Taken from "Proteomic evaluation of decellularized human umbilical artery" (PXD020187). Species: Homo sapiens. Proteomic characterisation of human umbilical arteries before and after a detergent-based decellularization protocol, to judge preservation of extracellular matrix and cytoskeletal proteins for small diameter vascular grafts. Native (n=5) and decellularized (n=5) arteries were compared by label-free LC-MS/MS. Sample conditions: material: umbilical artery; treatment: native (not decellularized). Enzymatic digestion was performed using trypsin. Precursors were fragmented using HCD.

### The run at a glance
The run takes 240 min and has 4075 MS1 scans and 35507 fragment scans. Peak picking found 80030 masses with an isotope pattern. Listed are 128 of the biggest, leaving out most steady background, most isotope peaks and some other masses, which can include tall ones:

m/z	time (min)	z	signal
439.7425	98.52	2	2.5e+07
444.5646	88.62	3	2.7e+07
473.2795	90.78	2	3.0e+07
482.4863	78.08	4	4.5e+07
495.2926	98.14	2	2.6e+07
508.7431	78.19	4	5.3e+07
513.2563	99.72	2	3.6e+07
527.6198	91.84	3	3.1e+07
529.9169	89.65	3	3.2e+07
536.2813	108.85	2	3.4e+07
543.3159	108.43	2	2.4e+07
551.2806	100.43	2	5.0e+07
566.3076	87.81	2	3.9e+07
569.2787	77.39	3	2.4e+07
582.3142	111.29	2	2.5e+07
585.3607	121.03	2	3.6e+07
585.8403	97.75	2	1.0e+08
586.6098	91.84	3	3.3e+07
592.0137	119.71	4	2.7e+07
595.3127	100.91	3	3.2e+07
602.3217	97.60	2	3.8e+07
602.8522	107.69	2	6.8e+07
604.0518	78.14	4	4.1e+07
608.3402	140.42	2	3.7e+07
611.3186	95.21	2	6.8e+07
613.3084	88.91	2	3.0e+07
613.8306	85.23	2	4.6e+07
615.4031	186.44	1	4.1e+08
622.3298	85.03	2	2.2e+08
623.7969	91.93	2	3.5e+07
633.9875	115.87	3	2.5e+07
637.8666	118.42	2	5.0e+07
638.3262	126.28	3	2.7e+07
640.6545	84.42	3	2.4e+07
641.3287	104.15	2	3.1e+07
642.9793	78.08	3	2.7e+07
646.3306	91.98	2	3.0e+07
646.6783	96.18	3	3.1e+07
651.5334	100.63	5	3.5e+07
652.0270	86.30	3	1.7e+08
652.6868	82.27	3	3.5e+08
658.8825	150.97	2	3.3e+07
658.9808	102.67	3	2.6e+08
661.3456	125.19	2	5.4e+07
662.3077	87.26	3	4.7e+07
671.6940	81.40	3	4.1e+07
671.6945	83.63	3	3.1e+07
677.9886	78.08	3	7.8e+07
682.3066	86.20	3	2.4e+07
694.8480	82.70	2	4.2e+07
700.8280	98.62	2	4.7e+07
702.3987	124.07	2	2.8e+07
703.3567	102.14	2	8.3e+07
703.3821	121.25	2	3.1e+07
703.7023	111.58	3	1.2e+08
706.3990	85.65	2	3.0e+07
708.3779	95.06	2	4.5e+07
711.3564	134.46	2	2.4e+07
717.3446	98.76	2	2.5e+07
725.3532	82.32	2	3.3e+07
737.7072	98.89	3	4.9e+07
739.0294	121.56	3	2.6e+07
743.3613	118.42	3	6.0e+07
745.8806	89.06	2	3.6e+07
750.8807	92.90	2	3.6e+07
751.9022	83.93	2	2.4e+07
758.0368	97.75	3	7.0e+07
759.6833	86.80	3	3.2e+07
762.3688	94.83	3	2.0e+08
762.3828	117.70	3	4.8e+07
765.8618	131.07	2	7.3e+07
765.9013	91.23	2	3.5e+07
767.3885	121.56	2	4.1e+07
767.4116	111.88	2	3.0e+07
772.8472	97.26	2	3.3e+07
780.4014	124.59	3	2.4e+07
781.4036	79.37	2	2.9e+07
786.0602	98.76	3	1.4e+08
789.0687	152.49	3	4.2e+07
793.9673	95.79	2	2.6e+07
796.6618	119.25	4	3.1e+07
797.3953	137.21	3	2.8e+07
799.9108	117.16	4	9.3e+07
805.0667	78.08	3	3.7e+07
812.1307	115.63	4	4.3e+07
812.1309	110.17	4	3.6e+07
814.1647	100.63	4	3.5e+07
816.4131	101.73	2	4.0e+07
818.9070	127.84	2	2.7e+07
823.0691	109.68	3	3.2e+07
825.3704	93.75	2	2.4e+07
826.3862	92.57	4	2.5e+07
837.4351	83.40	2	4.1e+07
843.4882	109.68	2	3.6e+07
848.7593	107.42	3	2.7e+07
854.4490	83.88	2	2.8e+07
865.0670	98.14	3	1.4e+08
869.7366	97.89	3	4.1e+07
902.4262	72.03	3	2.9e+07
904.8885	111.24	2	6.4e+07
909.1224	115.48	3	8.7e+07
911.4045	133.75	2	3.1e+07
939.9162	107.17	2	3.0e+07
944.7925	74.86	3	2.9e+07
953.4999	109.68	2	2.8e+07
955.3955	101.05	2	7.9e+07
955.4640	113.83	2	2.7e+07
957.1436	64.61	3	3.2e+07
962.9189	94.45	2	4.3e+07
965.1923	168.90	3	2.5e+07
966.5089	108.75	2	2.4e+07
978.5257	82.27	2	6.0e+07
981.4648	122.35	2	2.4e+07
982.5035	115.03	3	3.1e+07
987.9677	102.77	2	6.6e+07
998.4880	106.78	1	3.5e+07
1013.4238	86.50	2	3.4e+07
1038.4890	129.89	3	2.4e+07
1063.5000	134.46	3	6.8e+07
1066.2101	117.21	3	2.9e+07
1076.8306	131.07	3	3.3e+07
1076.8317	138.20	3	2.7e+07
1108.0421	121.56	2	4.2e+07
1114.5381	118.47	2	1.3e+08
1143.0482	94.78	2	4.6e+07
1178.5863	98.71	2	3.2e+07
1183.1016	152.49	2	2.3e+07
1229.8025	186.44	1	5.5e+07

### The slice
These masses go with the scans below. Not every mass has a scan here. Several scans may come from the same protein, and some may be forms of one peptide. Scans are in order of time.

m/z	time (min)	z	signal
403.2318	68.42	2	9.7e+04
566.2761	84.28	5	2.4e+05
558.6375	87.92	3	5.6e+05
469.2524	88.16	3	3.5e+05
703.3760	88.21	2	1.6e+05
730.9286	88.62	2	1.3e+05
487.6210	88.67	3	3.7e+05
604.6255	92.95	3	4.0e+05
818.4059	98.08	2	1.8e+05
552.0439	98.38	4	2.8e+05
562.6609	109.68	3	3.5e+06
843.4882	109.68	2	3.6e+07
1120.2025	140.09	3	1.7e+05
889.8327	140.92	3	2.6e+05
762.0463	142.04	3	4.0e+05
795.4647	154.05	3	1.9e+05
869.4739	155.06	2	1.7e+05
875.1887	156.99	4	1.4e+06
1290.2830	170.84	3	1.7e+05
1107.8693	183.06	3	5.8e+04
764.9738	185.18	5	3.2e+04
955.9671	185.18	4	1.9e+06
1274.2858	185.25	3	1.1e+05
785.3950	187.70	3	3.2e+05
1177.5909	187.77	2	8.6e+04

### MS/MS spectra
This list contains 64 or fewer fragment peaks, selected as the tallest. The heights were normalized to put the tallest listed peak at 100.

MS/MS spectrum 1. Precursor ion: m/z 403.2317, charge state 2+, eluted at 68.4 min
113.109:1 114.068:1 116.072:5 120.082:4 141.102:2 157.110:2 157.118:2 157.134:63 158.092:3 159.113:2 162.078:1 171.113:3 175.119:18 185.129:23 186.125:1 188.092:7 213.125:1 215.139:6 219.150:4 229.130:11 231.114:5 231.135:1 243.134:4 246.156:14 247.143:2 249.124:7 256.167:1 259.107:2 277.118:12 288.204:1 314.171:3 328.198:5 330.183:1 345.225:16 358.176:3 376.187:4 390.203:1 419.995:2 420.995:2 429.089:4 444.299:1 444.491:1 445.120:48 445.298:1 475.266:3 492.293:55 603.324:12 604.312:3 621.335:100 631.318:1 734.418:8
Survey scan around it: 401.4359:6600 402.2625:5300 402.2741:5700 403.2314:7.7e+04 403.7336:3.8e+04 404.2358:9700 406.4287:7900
Candidate peptides:
1. ALEFVAR	0.99
From: Collagen alpha-3(VI) chain (COL6A3, P12111)
Fragment assignments:
- 120.08: immonium F
- 157.11: y1-H2O
- 157.13: a2
- 158.09: y1-NH3
- 171.11: internal VA
- 175.12: y1
- 185.13: b2
- 215.14: internal LE-CO
- 219.15: internal FV-CO
- 229.13: y2-NH3
- 243.13: internal LE
- 246.16: y2
- 247.14: internal FV
- 249.12: internal EF-CO
- 259.11: internal EF-H2O
- 277.12: internal EF
- 314.17: b3
- 328.20: y3-NH3
- 345.23: y3
- 358.18: internal EFV-H2O
- 376.19: internal EFV
- 390.20: internal LEF
- 475.27: y4-NH3
- 492.29: y4
- 603.32: y5-H2O
- 604.31: y5-NH3
- 621.34: y5
- 734.42: y6

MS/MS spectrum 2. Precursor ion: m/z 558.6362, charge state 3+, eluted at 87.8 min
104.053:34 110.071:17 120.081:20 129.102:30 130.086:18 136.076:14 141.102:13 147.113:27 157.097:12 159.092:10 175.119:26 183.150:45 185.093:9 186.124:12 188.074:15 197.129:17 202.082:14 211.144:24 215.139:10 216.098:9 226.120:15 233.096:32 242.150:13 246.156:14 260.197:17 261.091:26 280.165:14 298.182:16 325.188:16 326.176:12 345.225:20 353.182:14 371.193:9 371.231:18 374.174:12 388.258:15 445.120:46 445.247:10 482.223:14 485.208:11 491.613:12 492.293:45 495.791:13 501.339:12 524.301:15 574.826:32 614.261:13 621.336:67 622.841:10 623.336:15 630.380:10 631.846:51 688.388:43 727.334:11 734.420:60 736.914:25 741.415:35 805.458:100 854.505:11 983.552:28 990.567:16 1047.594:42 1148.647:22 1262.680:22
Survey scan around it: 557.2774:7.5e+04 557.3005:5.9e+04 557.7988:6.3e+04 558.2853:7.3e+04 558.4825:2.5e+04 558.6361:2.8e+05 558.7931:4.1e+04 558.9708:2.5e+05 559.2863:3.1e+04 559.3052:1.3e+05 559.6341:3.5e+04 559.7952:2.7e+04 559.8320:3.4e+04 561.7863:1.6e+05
Relative to scan 1, the neutral mass is about 868.44 Da heavier. Recurring here: scan 1's y1, y2, y3, y4, y5 and y6.
Candidate peptides:
1. GGSPLNTGK[Carbamidomethyl]ALEFVAR	0.90
From: Collagen alpha-3(VI) chain (COL6A3, P12111)
Fragment assignments:
- 120.08: immonium F
- 157.10: internal SP-CO
- 175.12: y1
- 183.15: internal PL-CO
- 185.09: internal SP
- 202.08: b3
- 211.14: internal PL
- 216.10: internal NT
- 246.16: y2
- 325.19: internal PLN
- 345.23: y3
- 491.61: y13 3+
- 492.29: y4
- 495.79: y8 2+
- 524.30: y9 2+
- 574.83: y10 2+
- 621.34: y5
- 622.84: y11-H2O 2+
- 623.34: y11-NH3 2+
- 631.85: y11 2+
- 688.39: y12 2+
- 734.42: y6
- 736.91: y13 2+
- 805.46: y7
- 990.57: y8
- 1047.59: y9
- 1148.65: y10
- 1262.68: y11

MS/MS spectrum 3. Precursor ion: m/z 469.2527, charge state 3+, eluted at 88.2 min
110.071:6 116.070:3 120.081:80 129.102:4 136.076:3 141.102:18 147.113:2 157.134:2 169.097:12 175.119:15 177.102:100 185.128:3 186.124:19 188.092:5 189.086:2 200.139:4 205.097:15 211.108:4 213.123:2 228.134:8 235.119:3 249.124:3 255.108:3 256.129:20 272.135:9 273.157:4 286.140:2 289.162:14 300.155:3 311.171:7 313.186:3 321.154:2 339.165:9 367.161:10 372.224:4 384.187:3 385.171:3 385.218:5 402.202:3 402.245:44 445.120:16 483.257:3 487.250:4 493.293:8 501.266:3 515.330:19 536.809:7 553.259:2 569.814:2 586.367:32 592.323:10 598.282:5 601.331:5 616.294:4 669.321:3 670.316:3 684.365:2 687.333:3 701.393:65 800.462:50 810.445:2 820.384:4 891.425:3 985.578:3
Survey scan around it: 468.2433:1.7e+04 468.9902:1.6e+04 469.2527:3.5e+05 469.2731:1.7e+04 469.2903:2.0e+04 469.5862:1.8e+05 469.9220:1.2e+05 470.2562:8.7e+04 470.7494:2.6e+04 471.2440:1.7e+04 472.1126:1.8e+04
Candidate peptides:
1. GFESK[Carbamidomethyl]VDAILNR	0.90
From: Collagen alpha-3(VI) chain (COL6A3, P12111)
Fragment assignments:
- 120.08: immonium F
- 157.13: internal AI-CO
- 175.12: y1
- 177.10: a2
- 185.13: internal AI
- 200.14: internal LN-CO
- 205.10: b2
- 228.13: internal LN
- 272.14: y2-NH3
- 273.16: internal SK[Carbamidomethyl]
- 286.14: internal VDA
- 289.16: y2
- 300.16: internal DAI
- 372.22: internal SK[Carbamidomethyl]V
- 385.22: y3-NH3
- 402.25: y3
- 487.25: internal SK[Carbamidomethyl]VD
- 493.29: y8 2+
- 501.27: internal ESK[Carbamidomethyl]V
- 515.33: y4
- 536.81: y9 2+
- 586.37: y5
- 592.32: y10-H2O 2+
- 601.33: y10 2+
- 684.37: y6-NH3
- 701.39: y6
- 800.46: y7
- 820.38: b7
- 891.43: b8
- 985.58: y8

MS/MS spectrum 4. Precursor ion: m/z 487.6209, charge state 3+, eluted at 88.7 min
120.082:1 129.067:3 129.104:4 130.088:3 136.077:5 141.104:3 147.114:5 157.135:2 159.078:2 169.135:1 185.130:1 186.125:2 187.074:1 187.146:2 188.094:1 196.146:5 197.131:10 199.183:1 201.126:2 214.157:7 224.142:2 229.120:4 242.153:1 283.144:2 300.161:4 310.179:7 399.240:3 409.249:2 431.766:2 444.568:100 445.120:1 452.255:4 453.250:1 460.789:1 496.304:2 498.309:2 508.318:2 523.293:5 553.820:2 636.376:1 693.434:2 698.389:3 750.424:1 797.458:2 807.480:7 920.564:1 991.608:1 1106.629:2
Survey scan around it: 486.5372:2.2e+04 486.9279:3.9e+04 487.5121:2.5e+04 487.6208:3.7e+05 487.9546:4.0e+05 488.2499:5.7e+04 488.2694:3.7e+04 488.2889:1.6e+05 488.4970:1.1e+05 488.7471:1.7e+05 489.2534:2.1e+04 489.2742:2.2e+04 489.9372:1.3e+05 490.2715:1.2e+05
Candidate peptides:
1. QIIDAINK[Carbamidomethyl]VVYK	0.90
From: Collagen alpha-3(VI) chain (COL6A3, P12111)
Fragment assignments:
- 129.10: y1-H2O
- 130.09: y1-NH3
- 136.08: immonium Y
- 147.11: y1
- 214.16: a2
- 224.14: b2-H2O
- 242.15: b2
- 310.18: y2
- 399.24: internal NK[Carbamidomethyl]V
- 409.25: y3
- 452.26: b4-H2O
- 460.79: y7 2+
- 496.30: y8 2+
- 498.31: internal NK[Carbamidomethyl]VV
- 508.32: y4
- 523.29: b5-H2O
- 553.82: y9 2+
- 636.38: b6-H2O
- 693.43: y5
- 750.42: b7-H2O
- 807.48: y6
- 920.56: y7
- 991.61: y8
- 1106.63: y9

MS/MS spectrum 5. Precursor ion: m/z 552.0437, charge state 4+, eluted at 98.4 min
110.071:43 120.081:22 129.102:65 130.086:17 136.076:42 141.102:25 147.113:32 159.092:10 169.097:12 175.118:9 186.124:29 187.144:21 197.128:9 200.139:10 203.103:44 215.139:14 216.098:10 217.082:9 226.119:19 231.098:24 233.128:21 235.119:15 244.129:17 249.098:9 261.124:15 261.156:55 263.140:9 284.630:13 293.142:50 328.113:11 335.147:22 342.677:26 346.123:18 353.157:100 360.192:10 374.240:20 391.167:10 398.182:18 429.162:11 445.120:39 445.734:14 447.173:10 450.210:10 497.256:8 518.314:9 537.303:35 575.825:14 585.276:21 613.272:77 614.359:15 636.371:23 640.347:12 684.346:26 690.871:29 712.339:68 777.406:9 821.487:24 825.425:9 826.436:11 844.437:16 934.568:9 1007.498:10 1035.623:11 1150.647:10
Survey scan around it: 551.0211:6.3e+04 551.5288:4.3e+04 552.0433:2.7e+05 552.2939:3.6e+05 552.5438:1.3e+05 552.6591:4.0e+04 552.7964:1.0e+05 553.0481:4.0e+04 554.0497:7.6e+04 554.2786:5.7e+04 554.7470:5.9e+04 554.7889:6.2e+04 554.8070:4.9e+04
Candidate peptides:
1. SQHPYVLTEDTLK[Carbamidomethyl]VYLNK	0.90
From: Collagen alpha-3(VI) chain (COL6A3, P12111)
Fragment assignments:
- 110.07: immonium H
- 129.10: y1-H2O
- 130.09: y1-NH3
- 136.08: immonium Y
- 147.11: y1
- 187.14: internal LT-CO
- 197.13: internal LT-H2O
- 203.10: internal TE-CO
- 215.14: internal LT
- 216.10: b2
- 217.08: internal DT
- 231.10: internal TE
- 233.13: internal PY-CO
- 235.12: internal HP
- 244.13: y2-NH3
- 261.12: internal PY
- 261.16: y2
- 263.14: internal YV
- 328.11: internal TED-H2O
- 335.15: b3-H2O
- 346.12: internal TED
- 353.16: b3
- 360.19: internal PYV
- 374.24: y3
- 398.18: internal HPY
- 447.17: internal TEDT
- 450.21: b4
- 518.31: y8 2+
- 537.30: y4
- 575.83: y9 2+
- 585.28: a5
- 613.27: b5
- 636.37: y5
- 640.35: y10 2+
- 684.35: a6
- 690.87: y11 2+
- 712.34: b6
- 821.49: y6
- 825.43: b7
- 934.57: y7
- 1035.62: y8
- 1150.65: y9

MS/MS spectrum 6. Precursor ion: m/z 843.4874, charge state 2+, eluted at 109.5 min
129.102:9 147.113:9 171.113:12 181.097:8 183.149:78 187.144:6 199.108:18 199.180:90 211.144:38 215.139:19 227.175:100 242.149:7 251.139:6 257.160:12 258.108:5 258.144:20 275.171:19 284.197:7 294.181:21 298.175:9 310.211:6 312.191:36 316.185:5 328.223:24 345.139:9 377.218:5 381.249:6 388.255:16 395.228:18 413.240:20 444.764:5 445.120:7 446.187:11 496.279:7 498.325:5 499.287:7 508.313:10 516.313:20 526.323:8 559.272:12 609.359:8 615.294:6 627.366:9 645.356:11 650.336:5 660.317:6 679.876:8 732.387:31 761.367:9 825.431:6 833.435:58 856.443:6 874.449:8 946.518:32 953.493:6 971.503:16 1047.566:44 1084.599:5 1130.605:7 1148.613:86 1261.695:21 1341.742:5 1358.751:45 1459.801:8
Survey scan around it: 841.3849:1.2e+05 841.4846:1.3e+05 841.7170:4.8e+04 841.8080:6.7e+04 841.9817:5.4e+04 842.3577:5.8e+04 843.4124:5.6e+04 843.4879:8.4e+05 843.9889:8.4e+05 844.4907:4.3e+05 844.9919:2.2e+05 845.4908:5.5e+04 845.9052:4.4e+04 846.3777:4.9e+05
Candidate peptides:
1. LLTPITTLTSEQIQK	0.99
From: Collagen alpha-3(VI) chain (COL6A3, P12111)
Fragment assignments:
- 129.10: y1-H2O
- 147.11: y1
- 171.11: internal TP-CO
- 181.10: internal TP-H2O
- 183.15: internal PI-CO
- 187.14: internal LT-CO
- 199.11: internal TP
- 199.18: a2
- 211.14: internal PI
- 215.14: internal LT
- 227.18: b2
- 242.15: internal QI
- 257.16: y2-H2O
- 258.11: internal EQ
- 258.14: y2-NH3
- 275.17: y2
- 294.18: internal LTP-H2O
- 298.18: internal ITT-H2O
- 310.21: b3-H2O
- 312.19: internal LTP
- 316.19: internal ITT
- 328.22: b3
- 345.14: internal SEQ
- 388.26: y3
- 413.24: internal TPIT
- 446.19: internal TSEQ
- 499.29: y4-NH3
- 516.31: y4
- 526.32: internal PITTL
- 627.37: internal PITTLT
- 645.36: y5
- 679.88: y12 2+
- 732.39: y6
- 833.44: y7
- 946.52: y8
- 1047.57: y9
- 1130.61: y10-H2O
- 1148.61: y10
- 1261.70: y11
- 1358.75: y12
- 1459.80: y13

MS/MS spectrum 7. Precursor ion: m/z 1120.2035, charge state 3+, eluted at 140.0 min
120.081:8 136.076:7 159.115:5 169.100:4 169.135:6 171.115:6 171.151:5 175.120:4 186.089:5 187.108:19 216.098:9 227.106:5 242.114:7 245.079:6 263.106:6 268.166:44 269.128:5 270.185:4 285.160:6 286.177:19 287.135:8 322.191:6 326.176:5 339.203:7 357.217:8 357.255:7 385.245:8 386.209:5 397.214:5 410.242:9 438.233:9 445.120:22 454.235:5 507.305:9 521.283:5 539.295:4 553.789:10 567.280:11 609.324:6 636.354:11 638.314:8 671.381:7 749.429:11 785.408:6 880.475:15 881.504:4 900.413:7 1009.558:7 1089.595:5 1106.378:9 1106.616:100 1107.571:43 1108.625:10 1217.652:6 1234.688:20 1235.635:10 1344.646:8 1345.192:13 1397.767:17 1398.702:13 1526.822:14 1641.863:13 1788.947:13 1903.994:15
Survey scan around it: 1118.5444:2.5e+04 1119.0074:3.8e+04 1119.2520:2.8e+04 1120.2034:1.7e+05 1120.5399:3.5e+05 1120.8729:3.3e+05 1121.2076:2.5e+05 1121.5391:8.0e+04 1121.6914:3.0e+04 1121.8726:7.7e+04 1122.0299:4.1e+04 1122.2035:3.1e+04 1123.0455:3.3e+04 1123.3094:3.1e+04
Candidate peptides:
1. VSVVANTPSGPVEAFDFDEYQPEMLEK[Carbamidomethyl]FR	0.40
From: Collagen alpha-3(VI) chain (COL6A3, P12111), if the peptide is right
Fragment assignments:
- 120.08: immonium F
- 136.08: immonium Y
- 159.12: a2
- 169.10: b2-H2O
- 175.12: y1
- 187.11: b2
- 242.11: internal PSG
- 268.17: b3-H2O
- 269.13: internal ANT-H2O
- 286.18: b3
- 287.14: internal ANT
- 322.19: y2
- 357.22: internal SVVA
- 385.25: b4
- 507.31: y3
- 553.79: y8 2+
- 567.28: internal PSGPVE
- 636.35: y4
- 671.38: b7
- 749.43: y5
- 880.48: y6

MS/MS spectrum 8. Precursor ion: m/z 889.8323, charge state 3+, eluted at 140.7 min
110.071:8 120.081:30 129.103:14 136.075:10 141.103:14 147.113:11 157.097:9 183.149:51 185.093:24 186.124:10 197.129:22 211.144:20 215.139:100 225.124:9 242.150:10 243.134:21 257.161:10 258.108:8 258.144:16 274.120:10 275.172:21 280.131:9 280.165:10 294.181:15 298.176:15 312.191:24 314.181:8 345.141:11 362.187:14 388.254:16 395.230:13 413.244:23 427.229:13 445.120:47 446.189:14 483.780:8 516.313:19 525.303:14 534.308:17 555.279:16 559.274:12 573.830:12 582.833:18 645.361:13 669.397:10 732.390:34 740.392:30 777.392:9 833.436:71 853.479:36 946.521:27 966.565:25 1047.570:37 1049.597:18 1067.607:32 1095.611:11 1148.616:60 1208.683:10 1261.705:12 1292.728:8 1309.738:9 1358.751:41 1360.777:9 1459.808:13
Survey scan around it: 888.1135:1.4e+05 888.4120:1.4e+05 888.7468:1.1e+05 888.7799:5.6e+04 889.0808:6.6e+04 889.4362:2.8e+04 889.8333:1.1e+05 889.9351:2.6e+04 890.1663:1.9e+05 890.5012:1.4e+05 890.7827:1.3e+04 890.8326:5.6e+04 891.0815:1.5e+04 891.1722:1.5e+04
Against scan 6, this peptide measures about 981.51 Da heavier. The peaks in common include scan 6's y6, y7, y8, y9, y10, y11, y12 and y13. Moved by the same mass: scan 6's b2 to 1208.68 (b10 here), b3 to 1309.74 (b11 here).
Candidate peptides:
1. ELPSLEQK[Carbamidomethyl]LLTPITTLTSEQIQK	0.65
2. ELPSLE[Carbamidomethyl]QKLLTPITTLTSEQIQK	0.05
From: Collagen alpha-3(VI) chain (COL6A3, P12111), if the peptide is right
Fragment assignments for the leading candidate:
- 129.10: y1-H2O
- 147.11: y1
- 157.10: internal PS-CO
- 183.15: internal LP-CO
- 185.09: internal PS
- 211.14: internal LP
- 215.14: a2
- 225.12: b2-H2O
- 242.15: internal QI
- 243.13: b2
- 257.16: y2-H2O
- 258.11: internal EQ
- 258.14: y2-NH3
- 275.17: y2
- 280.17: internal LPS-H2O
- 298.18: internal LPS
- 312.19: a3
- 314.18: y5-H2O 2+
- 345.14: internal SEQ
- 388.25: y3
- 446.19: internal TSEQ
- 516.31: y4
- 555.28: internal PSLEQ
- 645.36: y5
- 732.39: y6
- 740.39: internal PSLEQK[Carbamidomethyl]
- 833.44: y7
- 946.52: y8
- 1047.57: y9
- 1067.61: a9
- 1095.61: b9
- 1148.62: y10
- 1208.68: b10
- 1261.71: y11
- 1309.74: b11
- 1358.75: y12
- 1459.81: y13

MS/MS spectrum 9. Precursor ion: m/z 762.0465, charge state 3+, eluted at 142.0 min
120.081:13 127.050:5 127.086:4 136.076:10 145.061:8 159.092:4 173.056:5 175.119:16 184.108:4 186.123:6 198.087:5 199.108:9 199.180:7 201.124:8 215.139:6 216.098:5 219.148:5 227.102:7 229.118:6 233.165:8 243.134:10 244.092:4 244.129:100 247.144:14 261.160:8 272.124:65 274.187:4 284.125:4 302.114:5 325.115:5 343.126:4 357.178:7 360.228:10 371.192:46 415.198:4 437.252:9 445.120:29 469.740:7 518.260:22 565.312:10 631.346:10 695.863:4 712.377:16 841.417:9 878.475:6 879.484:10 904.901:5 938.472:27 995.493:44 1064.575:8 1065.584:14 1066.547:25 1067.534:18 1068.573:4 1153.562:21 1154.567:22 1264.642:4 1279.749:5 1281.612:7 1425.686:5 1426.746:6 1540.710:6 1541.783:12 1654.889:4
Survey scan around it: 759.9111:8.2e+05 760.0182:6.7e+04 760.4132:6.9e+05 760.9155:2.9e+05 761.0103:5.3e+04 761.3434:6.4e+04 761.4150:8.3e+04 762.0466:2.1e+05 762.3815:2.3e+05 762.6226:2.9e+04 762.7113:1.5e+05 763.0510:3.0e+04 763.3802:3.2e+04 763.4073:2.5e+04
Candidate peptides:
1. [Carbamidomethyl]-DVVFLIDGSQSAGPEFQYVR	0.85
From: Collagen alpha-3(VI) chain (COL6A3, P12111)
Fragment assignments:
- 120.08: immonium F
- 136.08: immonium Y
- 145.06: a1
- 173.06: b1
- 175.12: y1
- 198.09: internal SQ-H2O
- 199.11: internal PE-CO
- 201.12: internal ID-CO
- 216.10: internal SQ
- 219.15: internal VF-CO
- 227.10: internal PE
- 229.12: internal ID
- 233.17: internal FL-CO
- 244.13: a2
- 247.14: internal VF
- 261.16: internal FL
- 272.12: b2
- 274.19: y2
- 284.13: internal GPE
- 360.23: internal VFL
- 371.19: b3
- 437.25: y3
- 469.74: y7 2+
- 518.26: b4
- 565.31: y4
- 631.35: b5
- 712.38: y5
- 841.42: y6
- 938.47: y7
- 995.49: y8
- 1066.55: y9
- 1153.56: y10
- 1154.57: y10 isotope
- 1281.61: y11
- 1425.69: y13
- 1540.71: y14

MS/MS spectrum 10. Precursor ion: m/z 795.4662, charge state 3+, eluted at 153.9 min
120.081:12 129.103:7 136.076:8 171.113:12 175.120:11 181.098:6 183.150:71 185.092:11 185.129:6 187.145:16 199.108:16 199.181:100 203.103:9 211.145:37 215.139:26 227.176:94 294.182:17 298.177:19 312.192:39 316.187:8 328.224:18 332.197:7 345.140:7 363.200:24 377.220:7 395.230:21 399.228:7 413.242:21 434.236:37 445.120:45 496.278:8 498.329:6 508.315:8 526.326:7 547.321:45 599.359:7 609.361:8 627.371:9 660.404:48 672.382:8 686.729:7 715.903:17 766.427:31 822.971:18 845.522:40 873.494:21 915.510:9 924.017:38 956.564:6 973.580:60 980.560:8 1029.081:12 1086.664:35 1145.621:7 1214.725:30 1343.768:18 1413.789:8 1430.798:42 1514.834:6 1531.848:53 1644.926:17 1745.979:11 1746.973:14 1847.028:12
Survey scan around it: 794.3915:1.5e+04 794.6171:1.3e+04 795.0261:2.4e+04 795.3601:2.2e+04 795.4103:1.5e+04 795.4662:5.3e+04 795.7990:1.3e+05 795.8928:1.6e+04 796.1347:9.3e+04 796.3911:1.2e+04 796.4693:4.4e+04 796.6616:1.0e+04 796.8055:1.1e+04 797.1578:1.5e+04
Compared with scan 6, this peptide measures about 698.42 Da heavier. Shared peaks include that scan's b2 and b3. Shifted by that mass: that scan's y1 to 845.52 (y7 here), y2 to 973.58 (y8 here), y3 to 1086.66 (y9 here), y4 to 1214.73 (y10 here), y5 to 1343.77 (y11 here).
Candidate peptides:
1. LLTPITTLTSEQIQK[Carbamidomethyl]LLASTR	0.90
From: Collagen alpha-3(VI) chain (COL6A3, P12111)
Fragment assignments:
- 171.11: internal TP-CO
- 175.12: y1
- 181.10: internal TP-H2O
- 183.15: internal PI-CO
- 185.09: internal TT-H2O
- 185.13: internal LA
- 187.15: internal LT-CO
- 199.11: internal TP
- 199.18: a2
- 203.10: internal TT
- 211.15: internal PI
- 215.14: internal LT
- 227.18: b2
- 294.18: internal LTP-H2O
- 298.18: internal ITT-H2O
- 312.19: internal LTP
- 316.19: internal ITT
- 328.22: b3
- 345.14: internal SEQ
- 363.20: y3
- 413.24: internal TPIT
- 434.24: y4
- 526.33: internal PITTL
- 547.32: y5
- 627.37: internal PITTLT
- 660.40: y6
- 672.38: y11 2+
- 715.90: y12 2+
- 766.43: y13 2+
- 822.97: y14 2+
- 845.52: y7
- 873.49: y15 2+
- 915.51: y16-NH3 2+
- 924.02: y16 2+
- 973.58: y8
- 980.56: y17 2+
- 1029.08: y18 2+
- 1086.66: y9
- 1214.73: y10
- 1343.77: y11
- 1430.80: y12
- 1514.83: y13-NH3
- 1531.85: y13
- 1644.93: y14
- 1745.98: y15
- 1746.97: y15 isotope
- 1847.03: y16

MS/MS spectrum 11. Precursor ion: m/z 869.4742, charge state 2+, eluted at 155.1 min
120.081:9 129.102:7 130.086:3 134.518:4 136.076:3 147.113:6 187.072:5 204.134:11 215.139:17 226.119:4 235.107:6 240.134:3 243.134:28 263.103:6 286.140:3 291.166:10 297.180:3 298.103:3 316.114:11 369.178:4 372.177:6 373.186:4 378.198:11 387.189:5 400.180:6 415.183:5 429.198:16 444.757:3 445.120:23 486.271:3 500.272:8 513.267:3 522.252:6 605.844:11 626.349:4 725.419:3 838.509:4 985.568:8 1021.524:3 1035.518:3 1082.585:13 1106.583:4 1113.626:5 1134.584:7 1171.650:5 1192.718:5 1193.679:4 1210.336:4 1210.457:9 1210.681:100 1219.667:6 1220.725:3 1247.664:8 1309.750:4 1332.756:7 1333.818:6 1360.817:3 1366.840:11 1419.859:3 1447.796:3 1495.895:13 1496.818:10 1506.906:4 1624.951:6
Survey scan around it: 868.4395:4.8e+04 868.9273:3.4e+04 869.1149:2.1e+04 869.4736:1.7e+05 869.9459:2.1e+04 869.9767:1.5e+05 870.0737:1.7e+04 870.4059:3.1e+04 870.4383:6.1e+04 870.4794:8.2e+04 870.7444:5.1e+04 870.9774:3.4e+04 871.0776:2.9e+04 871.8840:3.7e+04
Candidate peptides: unassigned

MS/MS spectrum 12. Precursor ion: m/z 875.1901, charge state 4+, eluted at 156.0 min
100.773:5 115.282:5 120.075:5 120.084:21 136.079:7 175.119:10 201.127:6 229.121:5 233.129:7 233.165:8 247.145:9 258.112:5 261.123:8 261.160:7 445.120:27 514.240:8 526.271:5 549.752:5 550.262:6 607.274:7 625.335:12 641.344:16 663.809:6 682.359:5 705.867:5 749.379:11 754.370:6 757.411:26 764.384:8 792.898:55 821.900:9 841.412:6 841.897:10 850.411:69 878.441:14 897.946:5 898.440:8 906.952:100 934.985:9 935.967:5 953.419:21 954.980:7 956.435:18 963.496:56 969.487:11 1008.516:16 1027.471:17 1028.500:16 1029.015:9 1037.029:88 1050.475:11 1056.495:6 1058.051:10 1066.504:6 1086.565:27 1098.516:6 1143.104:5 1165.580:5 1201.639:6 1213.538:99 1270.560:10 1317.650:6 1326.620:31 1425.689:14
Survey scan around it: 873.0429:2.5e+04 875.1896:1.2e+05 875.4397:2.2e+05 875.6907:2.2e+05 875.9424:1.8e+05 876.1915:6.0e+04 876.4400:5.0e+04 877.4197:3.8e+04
Candidate peptides:
1. PYPPAVESDAADIVFLIDSSEGVRPDGFAH[Carbamidomethyl]IR	0.50
2. YPPPAVESDAADIVFLIDSSEGVRPDGFAH[Carbamidomethyl]IR	0.25
Fragment assignments for the leading candidate:
- 175.12: y1
- 233.13: a2
- 233.17: internal FL-CO
- 247.15: internal VF
- 261.12: b2
- 261.16: internal FL
- 526.27: b5
- 625.34: b6
- 641.34: y11 2+
- 705.87: y12 2+
- 749.38: y13 2+
- 754.37: b7
- 757.41: y6
- 792.90: y14 2+
- 841.41: b8
- 841.90: y15-NH3 2+
- 850.41: y15 2+
- 897.95: y16-H2O 2+
- 898.44: y16-NH3 2+
- 906.95: y16 2+
- 954.98: y17-NH3 2+
- 956.44: b9
- 963.50: y17 2+
- 969.49: y8
- 1027.47: b10
- 1037.03: y18 2+
- 1086.57: y19 2+
- 1098.52: b11
- 1143.10: y20 2+
- 1213.54: b12
- 1326.62: b13
- 1425.69: b14

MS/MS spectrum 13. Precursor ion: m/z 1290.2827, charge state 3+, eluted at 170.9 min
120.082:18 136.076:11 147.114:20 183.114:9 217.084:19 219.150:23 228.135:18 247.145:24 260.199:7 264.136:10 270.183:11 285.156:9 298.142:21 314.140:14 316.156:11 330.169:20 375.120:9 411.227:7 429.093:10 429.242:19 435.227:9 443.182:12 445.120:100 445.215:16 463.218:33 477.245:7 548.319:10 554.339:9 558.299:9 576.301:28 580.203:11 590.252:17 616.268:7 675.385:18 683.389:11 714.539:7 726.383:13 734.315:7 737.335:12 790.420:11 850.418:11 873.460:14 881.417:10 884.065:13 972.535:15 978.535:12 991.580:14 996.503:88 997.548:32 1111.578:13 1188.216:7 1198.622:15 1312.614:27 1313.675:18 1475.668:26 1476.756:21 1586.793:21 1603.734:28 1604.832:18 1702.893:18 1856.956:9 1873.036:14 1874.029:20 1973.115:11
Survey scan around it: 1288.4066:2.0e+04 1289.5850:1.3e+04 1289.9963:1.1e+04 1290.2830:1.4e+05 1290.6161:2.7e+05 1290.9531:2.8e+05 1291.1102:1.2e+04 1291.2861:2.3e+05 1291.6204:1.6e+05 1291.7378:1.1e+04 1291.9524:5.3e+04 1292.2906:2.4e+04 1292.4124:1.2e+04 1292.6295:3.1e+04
Candidate peptides:
1. FVSEIVDTVYEDGDSIQVGLVQYNSDPTDEFFLK	0.90
From: Collagen alpha-3(VI) chain (COL6A3, P12111)
Fragment assignments:
- 120.08: immonium F
- 136.08: immonium Y
- 147.11: y1
- 219.15: a2
- 247.15: b2
- 260.20: y2
- 270.18: internal VGL
- 285.16: internal QVG
- 330.17: internal SEI
- 435.23: a4
- 443.18: internal PTDE
- 445.22: b4-H2O
- 463.22: b4
- 554.34: y4
- 558.30: b5-H2O
- 576.30: b5
- 590.25: internal PTDEF
- 683.39: y5
- 996.50: y8
- 1312.61: y11
- 1475.67: y12
- 1603.73: y13

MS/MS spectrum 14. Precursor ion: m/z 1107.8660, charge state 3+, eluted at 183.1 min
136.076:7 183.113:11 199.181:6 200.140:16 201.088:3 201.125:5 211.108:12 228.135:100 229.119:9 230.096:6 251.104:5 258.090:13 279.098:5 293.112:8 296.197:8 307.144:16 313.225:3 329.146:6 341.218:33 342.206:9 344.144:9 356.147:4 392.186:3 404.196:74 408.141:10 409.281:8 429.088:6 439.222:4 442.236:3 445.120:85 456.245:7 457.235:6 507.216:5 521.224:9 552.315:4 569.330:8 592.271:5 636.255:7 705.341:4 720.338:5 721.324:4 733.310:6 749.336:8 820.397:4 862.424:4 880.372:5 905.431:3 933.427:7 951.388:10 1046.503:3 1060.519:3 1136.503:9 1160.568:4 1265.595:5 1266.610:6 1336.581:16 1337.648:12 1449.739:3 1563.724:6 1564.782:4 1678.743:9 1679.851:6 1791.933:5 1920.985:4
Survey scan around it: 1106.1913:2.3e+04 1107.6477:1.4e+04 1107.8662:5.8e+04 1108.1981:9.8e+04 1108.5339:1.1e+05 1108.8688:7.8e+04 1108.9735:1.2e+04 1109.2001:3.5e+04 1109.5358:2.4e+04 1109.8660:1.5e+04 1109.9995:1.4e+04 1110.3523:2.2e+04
Candidate peptides:
1. LNLLDLDYELAEQLDNIAEK[Carbamidomethyl]AC[Carbamidomethyl]C[Carbamidomethyl]GVPC[Carbamidomethyl]K	0.40
From: Collagen alpha-3(VI) chain (COL6A3, P12111), if the peptide is right
Fragment assignments:
- 136.08: immonium Y
- 200.14: a2
- 201.09: internal AE
- 201.13: internal LD-CO
- 211.11: b2-NH3
- 228.14: b2
- 229.12: internal LD
- 230.10: internal PC[Carbamidomethyl]-CO
- 251.10: internal DY-CO
- 258.09: internal PC[Carbamidomethyl]
- 279.10: internal DY
- 293.11: internal YE
- 307.14: y2
- 313.23: a3
- 329.15: internal AEQ
- 341.22: b3
- 344.14: internal DLD
- 404.20: y3
- 408.14: internal DYE
- 456.25: internal NLLD
- 521.22: internal LDYE
- 569.33: b5
- 951.39: y8
- 1136.50: y9
- 1336.58: y11
- 1678.74: y14

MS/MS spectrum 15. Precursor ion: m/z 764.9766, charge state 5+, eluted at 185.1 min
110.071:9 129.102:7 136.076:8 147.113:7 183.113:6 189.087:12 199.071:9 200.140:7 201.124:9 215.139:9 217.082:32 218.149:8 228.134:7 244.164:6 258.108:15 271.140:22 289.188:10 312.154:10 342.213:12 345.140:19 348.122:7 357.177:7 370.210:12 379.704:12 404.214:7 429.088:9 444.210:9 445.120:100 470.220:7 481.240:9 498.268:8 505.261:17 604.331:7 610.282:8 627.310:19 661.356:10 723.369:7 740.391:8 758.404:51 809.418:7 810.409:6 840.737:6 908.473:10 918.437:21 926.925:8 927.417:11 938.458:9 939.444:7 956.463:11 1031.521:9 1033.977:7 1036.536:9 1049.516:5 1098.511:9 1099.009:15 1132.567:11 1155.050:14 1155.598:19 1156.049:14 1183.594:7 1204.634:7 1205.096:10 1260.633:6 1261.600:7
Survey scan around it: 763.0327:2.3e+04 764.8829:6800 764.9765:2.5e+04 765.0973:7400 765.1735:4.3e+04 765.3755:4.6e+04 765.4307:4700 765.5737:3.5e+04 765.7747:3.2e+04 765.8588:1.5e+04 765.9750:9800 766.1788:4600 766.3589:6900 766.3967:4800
Candidate peptides:
1. VGNVQELSELSEQVLETLHDAMHETLC[Carbamidomethyl]PGVTDAAK	0.99
From: Collagen alpha-3(VI) chain (COL6A3, P12111)
Fragment assignments:
- 110.07: immonium H
- 129.10: a2
- 147.11: y1
- 189.09: internal SE-CO
- 199.07: internal SE-H2O
- 200.14: y2-H2O
- 201.12: y2-NH3
- 215.14: internal TL
- 217.08: internal SE
- 218.15: y2
- 228.13: internal VQ
- 258.11: internal QE
- 271.14: b3
- 289.19: y3
- 342.21: a4
- 345.14: internal SEQ
- 357.18: internal VQE
- 370.21: b4
- 379.70: y8 2+
- 404.21: y4
- 444.21: internal SEQV
- 481.24: b5-NH3
- 498.27: b5
- 505.26: y5
- 604.33: y6
- 610.28: b6-NH3
- 627.31: b6
- 661.36: y7
- 723.37: b7-NH3
- 740.39: b7
- 758.40: y8
- 809.42: b8-H2O
- 810.41: b8-NH3
- 918.44: y9
- 926.93: y17 2+
- 938.46: b9-H2O
- 939.44: b9-NH3
- 956.46: b9
- 1031.52: y10
- 1033.98: y19 2+
- 1098.51: y20 2+
- 1099.01: y20 2+ isotope
- 1132.57: y11
- 1155.05: y21 2+
- 1261.60: y12

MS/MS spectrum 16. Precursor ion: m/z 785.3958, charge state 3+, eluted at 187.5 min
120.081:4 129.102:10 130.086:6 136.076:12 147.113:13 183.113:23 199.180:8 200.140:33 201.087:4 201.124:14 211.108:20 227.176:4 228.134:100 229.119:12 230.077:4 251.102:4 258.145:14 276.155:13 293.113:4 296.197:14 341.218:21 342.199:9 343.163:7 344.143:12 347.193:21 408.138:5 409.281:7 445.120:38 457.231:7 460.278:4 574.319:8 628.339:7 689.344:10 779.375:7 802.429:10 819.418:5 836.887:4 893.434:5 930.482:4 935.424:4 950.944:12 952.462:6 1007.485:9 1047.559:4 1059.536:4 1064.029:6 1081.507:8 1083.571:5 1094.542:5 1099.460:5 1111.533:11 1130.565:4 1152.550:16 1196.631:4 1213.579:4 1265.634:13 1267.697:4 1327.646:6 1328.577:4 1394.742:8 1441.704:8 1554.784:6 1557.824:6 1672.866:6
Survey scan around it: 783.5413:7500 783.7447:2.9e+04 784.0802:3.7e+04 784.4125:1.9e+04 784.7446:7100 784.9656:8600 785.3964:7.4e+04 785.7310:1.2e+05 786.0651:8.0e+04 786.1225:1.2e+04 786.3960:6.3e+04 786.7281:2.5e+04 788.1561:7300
Candidate peptides:
1. LNLLDLDYELAEQLDNIAEK, carrying a sodium ion in place of a proton (+21.982 Da) at an undetermined site	0.90
From: Collagen alpha-3(VI) chain (COL6A3, P12111)
Fragment assignments:
- 129.10: y1-H2O
- 130.09: y1-NH3
- 136.08: immonium Y
- 147.11: y1
- 199.18: internal LL-CO
- 200.14: a2
- 201.09: internal AE
- 201.12: internal LD-CO
- 211.11: b2-NH3
- 227.18: internal LL
- 228.13: b2
- 229.12: internal LD
- 230.08: internal DN
- 258.15: y2-H2O
- 276.16: y2
- 293.11: internal YE
- 341.22: b3
- 343.16: internal LDN
- 344.14: internal DLD
- 347.19: y3
- 408.14: internal DYE
- 457.23: y8-NH3 2+
- 460.28: y4
- 574.32: y5
- 689.34: y6
- 779.38: y13 2+
- 802.43: y7
- 836.89: y14 2+
- 893.43: y15 2+
- 930.48: y8
- 950.94: y16 2+
- 1007.49: y17 2+
- 1064.03: y18 2+
- 1081.51: y9
- 1152.55: y10
- 1265.63: y11

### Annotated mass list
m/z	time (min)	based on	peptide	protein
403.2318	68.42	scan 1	ALEFVAR	COL6A3
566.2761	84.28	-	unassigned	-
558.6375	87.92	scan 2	GGSPLNTGK[Carbamidomethyl]ALEFVAR	COL6A3
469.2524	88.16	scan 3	GFESK[Carbamidomethyl]VDAILNR	COL6A3
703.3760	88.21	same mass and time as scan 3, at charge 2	GFESK[Carbamidomethyl]VDAILNR	COL6A3
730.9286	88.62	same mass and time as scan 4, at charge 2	QIIDAINK[Carbamidomethyl]VVYK	COL6A3
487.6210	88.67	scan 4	QIIDAINK[Carbamidomethyl]VVYK	COL6A3
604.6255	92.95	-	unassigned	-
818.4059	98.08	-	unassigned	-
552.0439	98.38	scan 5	SQHPYVLTEDTLK[Carbamidomethyl]VYLNK	COL6A3
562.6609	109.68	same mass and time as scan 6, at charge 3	LLTPITTLTSEQIQK	COL6A3
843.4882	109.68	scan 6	LLTPITTLTSEQIQK	COL6A3
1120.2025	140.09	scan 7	VSVVANTPSGPVEAFDFDEYQPEMLEK[Carbamidomethyl]FR (only a guess)	COL6A3, if the peptide is right
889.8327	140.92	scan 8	ELPSLEQK[Carbamidomethyl]LLTPITTLTSEQIQK (uncertain)	COL6A3, if the peptide is right
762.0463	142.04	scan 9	[Carbamidomethyl]-DVVFLIDGSQSAGPEFQYVR	COL6A3
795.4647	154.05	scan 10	LLTPITTLTSEQIQK[Carbamidomethyl]LLASTR	COL6A3
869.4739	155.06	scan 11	unassigned	-
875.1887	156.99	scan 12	PYPPAVESDAADIVFLIDSSEGVRPDGFAH[Carbamidomethyl]IR (only a guess)	-
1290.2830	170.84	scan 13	FVSEIVDTVYEDGDSIQVGLVQYNSDPTDEFFLK	COL6A3
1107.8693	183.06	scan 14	LNLLDLDYELAEQLDNIAEK[Carbamidomethyl]AC[Carbamidomethyl]C[Carbamidomethyl]GVPC[Carbamidomethyl]K (only a guess)	COL6A3, if the peptide is right
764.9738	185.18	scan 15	VGNVQELSELSEQVLETLHDAMHETLC[Carbamidomethyl]PGVTDAAK	COL6A3
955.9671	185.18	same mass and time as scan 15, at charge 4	VGNVQELSELSEQVLETLHDAMHETLC[Carbamidomethyl]PGVTDAAK	COL6A3
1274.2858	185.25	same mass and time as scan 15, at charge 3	VGNVQELSELSEQVLETLHDAMHETLC[Carbamidomethyl]PGVTDAAK	COL6A3
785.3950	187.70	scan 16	LNLLDLDYELAEQLDNIAEK with a sodium ion in place of a proton (+21.982 Da) (unlocalised)	COL6A3
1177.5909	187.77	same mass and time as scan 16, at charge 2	LNLLDLDYELAEQLDNIAEK and a sodium ion in place of a proton (+21.982 Da), position not fixed by the fragments	COL6A3

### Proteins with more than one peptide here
- Scans 1, 2, 3, 4, 5, 6, 9, 10, 13, 15 and 16: 11 peptides of Collagen alpha-3(VI) chain (COL6A3, P12111). These scans cover residues 1233-1252, 1404-1424, 1510-1525, 1661-1694, 1701-1712, 1799-1833, 1857-1868, 1919-1936 and 2008-2027 of its 3177 residues. Scans 7, 8 and 14 may belong here too.